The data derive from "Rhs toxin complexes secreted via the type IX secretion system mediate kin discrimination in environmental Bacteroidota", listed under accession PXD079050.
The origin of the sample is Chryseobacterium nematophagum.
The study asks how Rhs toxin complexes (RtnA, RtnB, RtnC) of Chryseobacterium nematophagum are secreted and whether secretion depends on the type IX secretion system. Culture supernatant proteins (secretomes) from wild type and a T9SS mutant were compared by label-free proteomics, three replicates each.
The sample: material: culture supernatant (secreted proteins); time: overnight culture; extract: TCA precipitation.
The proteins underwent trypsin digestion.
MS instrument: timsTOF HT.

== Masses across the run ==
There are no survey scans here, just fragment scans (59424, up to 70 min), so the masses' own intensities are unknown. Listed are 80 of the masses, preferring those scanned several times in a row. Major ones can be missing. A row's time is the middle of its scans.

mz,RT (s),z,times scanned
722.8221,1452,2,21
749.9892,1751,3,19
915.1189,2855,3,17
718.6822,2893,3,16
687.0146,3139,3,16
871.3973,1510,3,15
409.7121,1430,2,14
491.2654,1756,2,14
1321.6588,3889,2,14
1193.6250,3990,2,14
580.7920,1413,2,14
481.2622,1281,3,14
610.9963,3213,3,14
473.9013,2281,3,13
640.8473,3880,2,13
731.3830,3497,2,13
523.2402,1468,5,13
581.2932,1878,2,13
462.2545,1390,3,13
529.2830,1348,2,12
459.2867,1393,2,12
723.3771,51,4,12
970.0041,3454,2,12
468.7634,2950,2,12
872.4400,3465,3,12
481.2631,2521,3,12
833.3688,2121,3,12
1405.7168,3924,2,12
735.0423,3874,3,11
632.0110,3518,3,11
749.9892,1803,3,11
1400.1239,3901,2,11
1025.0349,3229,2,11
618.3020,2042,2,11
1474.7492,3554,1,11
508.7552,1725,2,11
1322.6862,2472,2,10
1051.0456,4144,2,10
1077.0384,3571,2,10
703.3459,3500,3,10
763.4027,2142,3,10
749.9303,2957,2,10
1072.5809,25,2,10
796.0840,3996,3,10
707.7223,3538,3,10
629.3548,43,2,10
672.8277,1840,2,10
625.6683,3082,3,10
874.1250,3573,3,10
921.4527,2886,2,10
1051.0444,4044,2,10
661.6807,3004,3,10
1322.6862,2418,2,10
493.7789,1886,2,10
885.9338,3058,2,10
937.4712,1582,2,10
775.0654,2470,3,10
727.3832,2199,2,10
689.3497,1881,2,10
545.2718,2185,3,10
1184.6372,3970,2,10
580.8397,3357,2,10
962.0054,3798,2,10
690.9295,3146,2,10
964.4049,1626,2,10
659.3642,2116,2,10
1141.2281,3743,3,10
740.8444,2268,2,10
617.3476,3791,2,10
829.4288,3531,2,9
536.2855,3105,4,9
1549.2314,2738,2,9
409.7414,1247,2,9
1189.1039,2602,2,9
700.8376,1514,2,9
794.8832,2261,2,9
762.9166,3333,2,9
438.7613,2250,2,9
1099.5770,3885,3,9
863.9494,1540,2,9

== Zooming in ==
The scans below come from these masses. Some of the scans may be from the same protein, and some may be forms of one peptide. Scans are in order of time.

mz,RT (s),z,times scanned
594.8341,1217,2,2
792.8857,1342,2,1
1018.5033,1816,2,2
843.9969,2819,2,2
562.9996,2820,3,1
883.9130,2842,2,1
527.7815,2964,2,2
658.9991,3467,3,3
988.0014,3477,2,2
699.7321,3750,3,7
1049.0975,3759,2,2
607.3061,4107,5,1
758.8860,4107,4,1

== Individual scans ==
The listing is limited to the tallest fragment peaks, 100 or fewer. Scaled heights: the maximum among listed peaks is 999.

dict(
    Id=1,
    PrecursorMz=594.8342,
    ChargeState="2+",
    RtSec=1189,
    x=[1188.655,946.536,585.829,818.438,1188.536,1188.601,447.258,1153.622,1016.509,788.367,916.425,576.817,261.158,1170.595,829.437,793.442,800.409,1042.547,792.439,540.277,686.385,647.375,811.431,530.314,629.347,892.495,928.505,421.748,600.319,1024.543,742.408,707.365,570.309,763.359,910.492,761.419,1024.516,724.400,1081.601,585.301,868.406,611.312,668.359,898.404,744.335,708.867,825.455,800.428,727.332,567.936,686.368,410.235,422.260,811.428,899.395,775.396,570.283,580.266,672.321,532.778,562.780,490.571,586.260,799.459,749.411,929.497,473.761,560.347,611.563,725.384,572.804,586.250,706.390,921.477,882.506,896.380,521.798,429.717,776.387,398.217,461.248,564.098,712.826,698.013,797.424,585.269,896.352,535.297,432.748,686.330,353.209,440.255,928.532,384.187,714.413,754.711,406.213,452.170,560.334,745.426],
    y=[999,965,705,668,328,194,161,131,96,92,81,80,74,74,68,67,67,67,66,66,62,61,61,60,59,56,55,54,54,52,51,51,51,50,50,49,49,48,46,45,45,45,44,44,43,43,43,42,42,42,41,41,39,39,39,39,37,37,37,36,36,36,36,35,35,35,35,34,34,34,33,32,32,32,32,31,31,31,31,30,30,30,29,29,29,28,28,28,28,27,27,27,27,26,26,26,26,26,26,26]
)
Interpretation: EIKGNSISVNK 99%
From: Tyrosine--tRNA ligase (tyrS, A0A3M7L9R5)
Assignments:
261.158 y2
406.213 b8-H2O 2+
410.235 b4-H2O
447.258 y4
473.761 y9 2+
521.798 y10-NH3 2+
530.314 y10 2+
560.334 y5
585.829 p-H2O 2+
611.312 b6-H2O
647.375 y6
714.413 a7
724.400 b7-H2O
725.384 b7-NH3
742.408 b7
761.419 y7
800.428 y8-H2O
811.431 b8-H2O
818.438 y8
829.437 b8
910.492 b9-H2O
928.505 b9
928.532 y9-H2O
929.497 y9-NH3
946.536 y9
1024.543 b10-H2O
1042.547 b10
1188.655 p

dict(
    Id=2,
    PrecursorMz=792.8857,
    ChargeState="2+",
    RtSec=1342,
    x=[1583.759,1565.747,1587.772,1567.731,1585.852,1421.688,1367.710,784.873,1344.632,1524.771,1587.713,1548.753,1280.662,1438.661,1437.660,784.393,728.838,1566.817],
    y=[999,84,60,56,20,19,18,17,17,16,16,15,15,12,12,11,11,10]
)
Interpretation: SESGENYWLDKKK via the M+1 peak 75%
From: Tyrosine--tRNA ligase (tyrS, A0A3M7L9R5), if the peptide is right
Assignments:
1280.662 y10
1367.710 y11
1437.660 b12
1438.661 b12 iso1

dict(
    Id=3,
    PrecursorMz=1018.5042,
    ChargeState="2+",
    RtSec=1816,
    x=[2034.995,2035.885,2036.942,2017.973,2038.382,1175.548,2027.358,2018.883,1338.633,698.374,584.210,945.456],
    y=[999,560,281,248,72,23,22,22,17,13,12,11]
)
Interpretation: QKVNEVYSANENDLIDGK 60%
From: Tyrosine--tRNA ligase (tyrS, A0A3M7L9R5), if the peptide is right
Assignments:
698.374 b6
945.456 b17 2+
1175.548 y11
1338.633 y12

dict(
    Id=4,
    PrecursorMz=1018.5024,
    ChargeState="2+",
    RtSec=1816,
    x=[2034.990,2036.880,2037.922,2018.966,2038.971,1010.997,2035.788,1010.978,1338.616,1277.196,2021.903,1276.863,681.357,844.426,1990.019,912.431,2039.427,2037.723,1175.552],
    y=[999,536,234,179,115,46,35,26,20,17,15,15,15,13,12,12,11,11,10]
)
Interpretation: QKVNEVYSANENDLIDGK 60%
From: Tyrosine--tRNA ligase (tyrS, A0A3M7L9R5), if the peptide is right
Assignments:
681.357 b6-NH3
844.426 b7-NH3
1175.552 y11
1338.616 y12

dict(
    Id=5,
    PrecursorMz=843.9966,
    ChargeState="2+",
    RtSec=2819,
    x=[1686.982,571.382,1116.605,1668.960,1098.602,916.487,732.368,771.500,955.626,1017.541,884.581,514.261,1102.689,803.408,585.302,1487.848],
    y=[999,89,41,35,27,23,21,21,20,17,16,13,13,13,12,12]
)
Interpretation: KAQGEAFALTVPLITK 99%
From: Tyrosine--tRNA ligase (tyrS, A0A3M7L9R5)
Assignments:
514.261 b5
571.382 y5
585.302 b6
732.368 b7
771.500 y7
803.408 b8
884.581 y8
916.487 b9
955.626 y9
1017.541 b10
1098.602 b11-H2O
1102.689 y10
1116.605 b11
1487.848 y14
1686.982 p

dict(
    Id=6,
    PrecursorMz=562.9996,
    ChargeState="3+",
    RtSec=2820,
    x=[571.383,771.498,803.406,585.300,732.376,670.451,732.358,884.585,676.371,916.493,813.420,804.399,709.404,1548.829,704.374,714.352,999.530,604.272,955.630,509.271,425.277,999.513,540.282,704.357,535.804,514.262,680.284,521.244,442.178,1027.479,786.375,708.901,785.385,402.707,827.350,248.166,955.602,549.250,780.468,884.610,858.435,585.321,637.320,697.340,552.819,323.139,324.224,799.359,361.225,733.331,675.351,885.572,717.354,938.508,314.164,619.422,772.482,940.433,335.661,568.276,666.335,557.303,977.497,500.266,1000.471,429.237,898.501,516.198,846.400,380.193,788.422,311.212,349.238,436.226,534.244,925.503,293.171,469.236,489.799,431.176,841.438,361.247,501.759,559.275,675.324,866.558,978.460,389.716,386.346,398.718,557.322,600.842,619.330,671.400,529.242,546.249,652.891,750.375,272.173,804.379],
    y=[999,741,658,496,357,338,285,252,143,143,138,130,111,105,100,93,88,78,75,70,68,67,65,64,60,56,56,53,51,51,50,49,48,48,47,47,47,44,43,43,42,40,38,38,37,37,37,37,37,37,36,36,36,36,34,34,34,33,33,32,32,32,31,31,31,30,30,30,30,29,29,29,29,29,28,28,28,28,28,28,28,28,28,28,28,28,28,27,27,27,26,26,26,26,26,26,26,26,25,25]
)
Same neutral mass as scan 5, in a different charge state and at about the same time. Recurring here: that scan's b6, b7, b8, b9, y5, y7, y8 and y9.
Interpretation: KAQGEAFALTVPLITK 99%
From: Tyrosine--tRNA ligase (tyrS, A0A3M7L9R5)
Assignments:
361.247 y3
425.277 int PLIT
500.266 b10-H2O 2+
509.271 b10 2+
514.262 b5
557.303 a6
557.322 p-NH3 3+
568.276 b6-NH3
571.383 y5
585.300 b6
670.451 y6
671.400 y13-H2O 2+
704.374 a7
714.352 b7-H2O
732.376 b7
771.498 y7
785.385 b8-H2O
786.375 b8-NH3
803.406 b8
884.585 y8
916.493 b9
955.630 y9
999.530 b10-H2O

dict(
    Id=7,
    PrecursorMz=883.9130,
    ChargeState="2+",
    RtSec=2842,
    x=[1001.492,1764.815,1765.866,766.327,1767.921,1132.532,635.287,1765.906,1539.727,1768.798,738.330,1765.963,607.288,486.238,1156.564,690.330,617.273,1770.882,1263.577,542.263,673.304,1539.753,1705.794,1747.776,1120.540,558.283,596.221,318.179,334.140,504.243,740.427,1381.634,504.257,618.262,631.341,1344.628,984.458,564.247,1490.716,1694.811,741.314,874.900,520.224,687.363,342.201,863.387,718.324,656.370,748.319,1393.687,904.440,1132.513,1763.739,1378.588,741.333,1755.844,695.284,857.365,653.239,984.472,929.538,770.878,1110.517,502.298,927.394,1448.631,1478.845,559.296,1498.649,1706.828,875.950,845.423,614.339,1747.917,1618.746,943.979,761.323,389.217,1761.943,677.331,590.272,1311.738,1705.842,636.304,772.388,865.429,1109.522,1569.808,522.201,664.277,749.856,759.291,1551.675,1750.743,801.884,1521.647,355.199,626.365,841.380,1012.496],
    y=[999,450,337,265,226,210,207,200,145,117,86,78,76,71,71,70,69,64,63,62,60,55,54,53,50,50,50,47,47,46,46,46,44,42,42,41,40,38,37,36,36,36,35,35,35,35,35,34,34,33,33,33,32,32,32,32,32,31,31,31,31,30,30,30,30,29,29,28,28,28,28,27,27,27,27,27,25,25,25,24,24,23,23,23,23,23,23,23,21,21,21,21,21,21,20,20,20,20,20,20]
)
Interpretation: GLFADMMPGTDEQLNK 99%
From: Tyrosine--tRNA ligase (tyrS, A0A3M7L9R5)
Assignments:
318.179 b3
334.140 int FAD
389.217 b4
486.238 b5-H2O
502.298 y4
504.243 b5
607.288 a6
617.273 b6-H2O
631.341 y5
635.287 b6
738.330 a7
748.319 b7-H2O
766.327 b7
863.387 b8
874.900 p-H2O 2+
904.440 y8
984.458 y9-NH3
1001.492 y9
1132.532 y10
1263.577 y11
1378.588 y12

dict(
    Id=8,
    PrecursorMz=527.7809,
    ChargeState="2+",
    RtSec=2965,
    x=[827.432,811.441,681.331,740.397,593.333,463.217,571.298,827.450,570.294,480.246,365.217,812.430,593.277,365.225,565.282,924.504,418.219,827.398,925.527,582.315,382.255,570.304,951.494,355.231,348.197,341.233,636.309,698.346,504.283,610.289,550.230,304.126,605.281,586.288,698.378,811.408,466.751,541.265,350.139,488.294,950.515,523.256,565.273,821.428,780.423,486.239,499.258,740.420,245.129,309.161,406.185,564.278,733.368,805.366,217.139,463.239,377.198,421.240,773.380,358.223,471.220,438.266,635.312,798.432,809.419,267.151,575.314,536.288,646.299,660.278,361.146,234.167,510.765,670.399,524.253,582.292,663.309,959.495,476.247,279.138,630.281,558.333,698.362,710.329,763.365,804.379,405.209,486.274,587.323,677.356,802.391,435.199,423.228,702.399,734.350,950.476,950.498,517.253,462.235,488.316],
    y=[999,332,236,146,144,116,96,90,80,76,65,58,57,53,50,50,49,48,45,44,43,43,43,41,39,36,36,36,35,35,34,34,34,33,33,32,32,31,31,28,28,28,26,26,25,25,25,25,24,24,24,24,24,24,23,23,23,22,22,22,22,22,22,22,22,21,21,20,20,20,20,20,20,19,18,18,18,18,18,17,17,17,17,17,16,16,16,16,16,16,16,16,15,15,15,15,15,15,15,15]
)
Interpretation: NISFLDFAK 99%
From: Tyrosine--tRNA ligase (tyrS, A0A3M7L9R5)
Assignments:
348.197 y3-NH3
365.217 y3
405.209 y7-H2O 2+
462.235 b4
463.217 y4-NH3
480.246 y4
523.256 int FLDF
575.314 b5
593.333 y5
740.397 y6
809.419 y7-H2O
827.432 y7

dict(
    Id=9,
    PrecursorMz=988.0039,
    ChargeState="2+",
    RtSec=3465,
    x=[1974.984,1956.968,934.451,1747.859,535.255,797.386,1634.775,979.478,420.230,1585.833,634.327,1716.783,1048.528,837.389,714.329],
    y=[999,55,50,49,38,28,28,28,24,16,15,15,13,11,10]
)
Interpretation: NLLDEETLLHYVDC[Carbamidomethyl]LK 99%
From: Tyrosine--tRNA ligase (tyrS, A0A3M7L9R5)
Assignments:
420.230 y3
535.255 y4
634.327 y5
714.329 b6
797.386 y6
934.451 y7
979.478 p-NH3 2+
1634.775 y13
1747.859 y14
1974.984 p

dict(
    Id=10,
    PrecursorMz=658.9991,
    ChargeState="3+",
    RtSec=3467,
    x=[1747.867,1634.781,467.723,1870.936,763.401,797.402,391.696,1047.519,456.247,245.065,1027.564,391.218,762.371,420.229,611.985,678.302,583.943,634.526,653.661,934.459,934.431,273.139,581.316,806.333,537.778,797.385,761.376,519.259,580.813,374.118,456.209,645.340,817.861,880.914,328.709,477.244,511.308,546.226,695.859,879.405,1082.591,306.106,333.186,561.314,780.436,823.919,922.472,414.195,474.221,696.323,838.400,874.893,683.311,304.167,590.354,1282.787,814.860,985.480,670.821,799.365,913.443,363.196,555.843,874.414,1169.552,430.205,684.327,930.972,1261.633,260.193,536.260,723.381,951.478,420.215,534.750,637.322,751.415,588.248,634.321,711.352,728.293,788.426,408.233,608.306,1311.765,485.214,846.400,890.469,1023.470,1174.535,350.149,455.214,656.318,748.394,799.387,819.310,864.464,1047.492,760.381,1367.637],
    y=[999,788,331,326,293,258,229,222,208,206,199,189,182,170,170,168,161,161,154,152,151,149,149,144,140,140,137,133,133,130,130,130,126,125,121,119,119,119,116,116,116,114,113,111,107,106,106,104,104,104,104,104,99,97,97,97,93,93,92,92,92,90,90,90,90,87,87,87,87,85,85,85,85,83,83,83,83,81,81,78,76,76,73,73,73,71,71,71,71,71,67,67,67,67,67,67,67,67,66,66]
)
Same neutral mass as scan 9, in a different charge state and at about the same time. The peaks in common include that scan's y3, y5, y6, y7, y13 and y14.
Interpretation: NLLDEETLLHYVDC[Carbamidomethyl]LK 99%
From: Tyrosine--tRNA ligase (tyrS, A0A3M7L9R5)
Assignments:
260.193 y2
374.118 int DEE
420.229 y3
456.247 b4
467.723 y7 2+
580.813 y9 2+
581.316 y9 2+ iso1
634.321 y5
695.859 y11 2+
696.323 b6-H2O
760.381 y12 2+
797.385 y6
922.472 y15-NH3 2+
930.972 y15 2+
934.459 y7
1047.519 y8
1634.781 y13
1747.867 y14

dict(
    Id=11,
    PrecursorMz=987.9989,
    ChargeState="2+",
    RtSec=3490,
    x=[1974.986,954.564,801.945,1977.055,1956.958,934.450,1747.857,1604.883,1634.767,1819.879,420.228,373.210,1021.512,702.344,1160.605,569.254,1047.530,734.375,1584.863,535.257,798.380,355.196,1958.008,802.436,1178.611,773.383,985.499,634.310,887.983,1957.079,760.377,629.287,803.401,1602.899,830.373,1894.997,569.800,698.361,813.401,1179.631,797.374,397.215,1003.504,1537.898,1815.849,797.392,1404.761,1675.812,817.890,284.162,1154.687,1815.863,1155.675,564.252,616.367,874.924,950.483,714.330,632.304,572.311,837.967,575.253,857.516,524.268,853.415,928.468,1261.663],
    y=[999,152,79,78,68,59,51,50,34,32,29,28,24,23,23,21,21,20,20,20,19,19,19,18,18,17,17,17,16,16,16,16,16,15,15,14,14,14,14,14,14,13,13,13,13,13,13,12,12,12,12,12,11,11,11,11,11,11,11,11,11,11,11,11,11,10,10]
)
The same neutral mass as scan 10, at another charge and at about the same time. Shared peaks include scan 10's y3, y6, y7, y8, y12 2+, y13 and y14.
Interpretation: NLLDEETLLHYVDC[Carbamidomethyl]LK 90%
From: Tyrosine--tRNA ligase (tyrS, A0A3M7L9R5)
Assignments:
420.228 y3
524.268 y8 2+
535.257 y4
714.330 b6
760.377 y12 2+
797.374 b7-H2O
797.392 y6
817.890 y13 2+
928.468 b8
934.450 y7
1047.530 y8
1160.605 y9
1178.611 b10
1261.663 y10
1634.767 y13
1747.857 y14
1974.986 p

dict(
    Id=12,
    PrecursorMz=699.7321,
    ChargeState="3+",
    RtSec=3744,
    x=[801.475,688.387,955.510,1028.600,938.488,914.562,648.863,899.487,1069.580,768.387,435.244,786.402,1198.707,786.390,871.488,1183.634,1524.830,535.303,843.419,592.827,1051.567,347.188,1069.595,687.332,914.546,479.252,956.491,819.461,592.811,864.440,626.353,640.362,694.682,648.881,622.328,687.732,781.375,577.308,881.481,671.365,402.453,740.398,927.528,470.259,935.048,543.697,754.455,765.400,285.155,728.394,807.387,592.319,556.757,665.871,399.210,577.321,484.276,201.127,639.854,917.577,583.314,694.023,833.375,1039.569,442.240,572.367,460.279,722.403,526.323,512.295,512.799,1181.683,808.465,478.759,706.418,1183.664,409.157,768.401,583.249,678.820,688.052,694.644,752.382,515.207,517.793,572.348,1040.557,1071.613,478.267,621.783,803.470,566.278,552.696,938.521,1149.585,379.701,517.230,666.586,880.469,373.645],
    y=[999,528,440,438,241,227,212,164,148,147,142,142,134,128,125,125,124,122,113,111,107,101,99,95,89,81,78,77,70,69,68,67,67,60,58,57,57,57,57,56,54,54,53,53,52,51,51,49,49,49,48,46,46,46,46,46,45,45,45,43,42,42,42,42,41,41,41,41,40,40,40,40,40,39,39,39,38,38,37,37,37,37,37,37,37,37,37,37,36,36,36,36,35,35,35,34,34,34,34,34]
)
Interpretation: EVSKENVLGINIIDLLAEK 99%
From: Tyrosine--tRNA ligase (tyrS, A0A3M7L9R5)
Assignments:
201.127 a2
285.155 int GIN
347.188 y3
460.279 y4
478.759 b9 2+
535.303 b10 2+
583.314 b11-H2O 2+
592.319 b11 2+
639.854 b12-H2O 2+
648.863 b12 2+
671.365 y6-NH3
687.332 b6
688.387 y6
768.387 b7-H2O
786.402 b7
801.475 y7
819.461 b15 2+
871.488 a8
881.481 b8-H2O
899.487 b8
914.562 y8
935.048 y17 2+
938.488 b9-H2O
1028.600 y9
1051.567 b10-H2O
1069.595 b10
1181.683 y11-NH3
1183.634 b11
1198.707 y11
1524.830 b14

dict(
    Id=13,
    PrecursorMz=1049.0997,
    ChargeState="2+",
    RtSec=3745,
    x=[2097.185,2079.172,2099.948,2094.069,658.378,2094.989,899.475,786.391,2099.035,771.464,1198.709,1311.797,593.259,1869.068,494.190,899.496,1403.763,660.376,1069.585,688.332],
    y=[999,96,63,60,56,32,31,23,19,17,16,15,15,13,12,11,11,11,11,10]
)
The same neutral mass as scan 12, at another charge and at about the same time. Shared peaks include scan 12's b7, b8, b10 and y11.
Interpretation: EVSKENVLGINIIDLLAEK 60%
From: Tyrosine--tRNA ligase (tyrS, A0A3M7L9R5), if the peptide is right
Assignments:
786.391 b7
899.475 b8
1069.585 b10
1198.709 y11
1311.797 y12
1869.068 y17
2097.185 p
Likely interfering peptide: SADYGVVGDAFQIIPALTEK (2+, m/z 1047.55): b5 494.190, b6 593.259, y6 658.378, y7 771.464

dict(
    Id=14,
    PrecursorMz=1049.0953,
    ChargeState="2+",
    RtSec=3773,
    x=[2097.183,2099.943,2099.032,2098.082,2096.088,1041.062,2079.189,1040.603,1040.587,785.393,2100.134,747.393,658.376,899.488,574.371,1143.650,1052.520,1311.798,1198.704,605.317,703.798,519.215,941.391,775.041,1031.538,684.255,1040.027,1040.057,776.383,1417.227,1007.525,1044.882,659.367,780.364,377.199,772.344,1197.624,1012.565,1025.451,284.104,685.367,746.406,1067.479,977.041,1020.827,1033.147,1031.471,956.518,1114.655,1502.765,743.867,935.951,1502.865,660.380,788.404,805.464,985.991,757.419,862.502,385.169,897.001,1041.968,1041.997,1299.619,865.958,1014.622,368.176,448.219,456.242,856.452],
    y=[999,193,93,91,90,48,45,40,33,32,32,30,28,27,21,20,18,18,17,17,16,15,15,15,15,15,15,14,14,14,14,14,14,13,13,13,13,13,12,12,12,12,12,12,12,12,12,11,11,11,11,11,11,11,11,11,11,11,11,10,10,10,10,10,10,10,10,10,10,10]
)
Interpretation: EVSKENVLGINIIDLLAEK 60%
From: Tyrosine--tRNA ligase (tyrS, A0A3M7L9R5), if the peptide is right
Assignments:
899.488 b8
956.518 b9
1040.587 p-NH3 2+
1198.704 y11
1311.798 y12
2097.183 p

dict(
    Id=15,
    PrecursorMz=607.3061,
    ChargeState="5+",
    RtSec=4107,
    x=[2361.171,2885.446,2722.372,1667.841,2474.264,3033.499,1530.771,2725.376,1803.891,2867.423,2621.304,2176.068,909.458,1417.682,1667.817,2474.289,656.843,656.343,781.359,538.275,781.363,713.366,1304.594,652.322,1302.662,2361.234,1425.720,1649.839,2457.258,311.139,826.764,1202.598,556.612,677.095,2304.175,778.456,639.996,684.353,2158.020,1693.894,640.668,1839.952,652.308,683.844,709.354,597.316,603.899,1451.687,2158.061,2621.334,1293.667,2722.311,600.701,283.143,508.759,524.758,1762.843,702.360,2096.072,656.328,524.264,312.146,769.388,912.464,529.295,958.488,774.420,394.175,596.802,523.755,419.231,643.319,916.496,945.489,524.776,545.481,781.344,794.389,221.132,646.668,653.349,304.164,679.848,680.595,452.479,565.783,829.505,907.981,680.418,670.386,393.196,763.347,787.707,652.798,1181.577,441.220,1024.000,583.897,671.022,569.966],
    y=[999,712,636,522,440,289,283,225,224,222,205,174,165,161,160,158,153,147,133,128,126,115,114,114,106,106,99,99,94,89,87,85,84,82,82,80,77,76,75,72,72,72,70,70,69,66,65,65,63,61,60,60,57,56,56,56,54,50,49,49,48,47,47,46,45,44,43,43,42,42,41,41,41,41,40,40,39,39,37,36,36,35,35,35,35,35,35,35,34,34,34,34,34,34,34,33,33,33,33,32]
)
Interpretation: FYTFLGKEEIHHLIEEHKENPHER 99%
From: Tyrosine--tRNA ligase (tyrS, A0A3M7L9R5)
Assignments:
283.143 a2
304.164 y2
311.139 b2
394.175 b3-H2O
419.231 int TFLG
441.220 y3
523.755 y8 2+
538.275 y4
556.612 y13 3+
603.899 p-NH3 5+
639.996 y15 3+
652.322 y5
652.798 y10 2+
709.354 y11 2+
763.347 y6-H2O
781.359 y6
794.389 b19 3+
909.458 y7
1024.000 y16 2+
1302.662 y21-NH3 2+
1304.594 y10
1417.682 y11
1530.771 y12
1649.839 y13-H2O
1667.817 y13
1839.952 b15-H2O
2158.061 y17-H2O
2176.068 y17
2304.175 y18
2361.171 y19
2457.258 y20-NH3
2474.264 y20
2621.334 y21
2722.372 y22
2867.423 y23-H2O
2885.446 y23

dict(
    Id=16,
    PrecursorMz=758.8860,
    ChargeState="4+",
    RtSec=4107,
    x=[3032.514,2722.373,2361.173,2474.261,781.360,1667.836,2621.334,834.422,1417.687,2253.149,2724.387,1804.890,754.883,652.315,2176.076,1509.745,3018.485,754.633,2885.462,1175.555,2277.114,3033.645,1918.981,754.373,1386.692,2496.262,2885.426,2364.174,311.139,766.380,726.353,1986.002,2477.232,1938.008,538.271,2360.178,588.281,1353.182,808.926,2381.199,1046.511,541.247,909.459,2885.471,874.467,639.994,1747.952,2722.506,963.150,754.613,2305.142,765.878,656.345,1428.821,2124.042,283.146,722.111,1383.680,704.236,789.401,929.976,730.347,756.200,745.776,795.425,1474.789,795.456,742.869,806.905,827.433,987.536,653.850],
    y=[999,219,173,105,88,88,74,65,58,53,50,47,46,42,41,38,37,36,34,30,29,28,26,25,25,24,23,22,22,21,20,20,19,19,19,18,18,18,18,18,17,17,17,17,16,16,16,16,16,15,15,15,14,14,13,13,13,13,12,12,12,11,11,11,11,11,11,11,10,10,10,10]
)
Same neutral mass as scan 15, at another charge and at about the same time. Recurring here: that scan's y13, y15 3+, y17, y19, y20, y21, y22 and y23.
Interpretation: FYTFLGKEEIHHLIEEHKENPHER 99%
From: Tyrosine--tRNA ligase (tyrS, A0A3M7L9R5)
Assignments:
283.146 a2
311.139 b2
538.271 y4
541.247 b4-H2O
588.281 y9 2+
639.994 y15 3+
652.315 y5
722.111 y23 4+
742.869 b12-H2O 2+
754.373 p-H2O 4+
754.633 p-NH3 4+
754.883 p-NH3 4+ iso1
765.878 y12 2+
766.380 y12 2+ iso1
781.360 y6
834.422 y13 2+
909.459 y7
1046.511 y8
1175.555 y9
1353.182 y22-NH3 2+
1417.687 y11
1667.836 y13
1804.890 y14
2124.042 b17
2176.076 y17
2361.173 y19
2364.174 b19-NH3
2381.199 b19
2474.261 y20
2477.232 b20-H2O
2621.334 y21
2722.373 y22
2885.426 y23
3032.514 p

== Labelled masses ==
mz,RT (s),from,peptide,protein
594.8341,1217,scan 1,EIKGNSISVNK,tyrS
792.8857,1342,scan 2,SESGENYWLDKKK via the M+1 peak (uncertain),"tyrS, if the peptide is right"
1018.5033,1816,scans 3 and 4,QKVNEVYSANENDLIDGK (uncertain),"tyrS, if the peptide is right"
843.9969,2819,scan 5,KAQGEAFALTVPLITK,tyrS
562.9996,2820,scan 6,KAQGEAFALTVPLITK,tyrS
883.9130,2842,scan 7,GLFADMMPGTDEQLNK,tyrS
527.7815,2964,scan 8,NISFLDFAK,tyrS
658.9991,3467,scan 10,NLLDEETLLHYVDC[Carbamidomethyl]LK,tyrS
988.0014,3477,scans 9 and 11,NLLDEETLLHYVDC[Carbamidomethyl]LK,tyrS
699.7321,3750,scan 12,EVSKENVLGINIIDLLAEK,tyrS
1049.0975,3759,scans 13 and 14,EVSKENVLGINIIDLLAEK (uncertain),"tyrS, if the peptide is right"
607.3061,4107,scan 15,FYTFLGKEEIHHLIEEHKENPHER,tyrS
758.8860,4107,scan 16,FYTFLGKEEIHHLIEEHKENPHER,tyrS

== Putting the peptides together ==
- Scans 1, 5, 6, 7, 8, 9, 10, 11, 12, 15 and 16: 7 peptides of Tyrosine--tRNA ligase (tyrS, A0A3M7L9R5). These scans cover residues 12-27, 86-101, 129-137, 214-229, 274-297, 355-373 and 386-396 of its 431 residues. Scans 2, 3, 4, 13 and 14 may belong here too.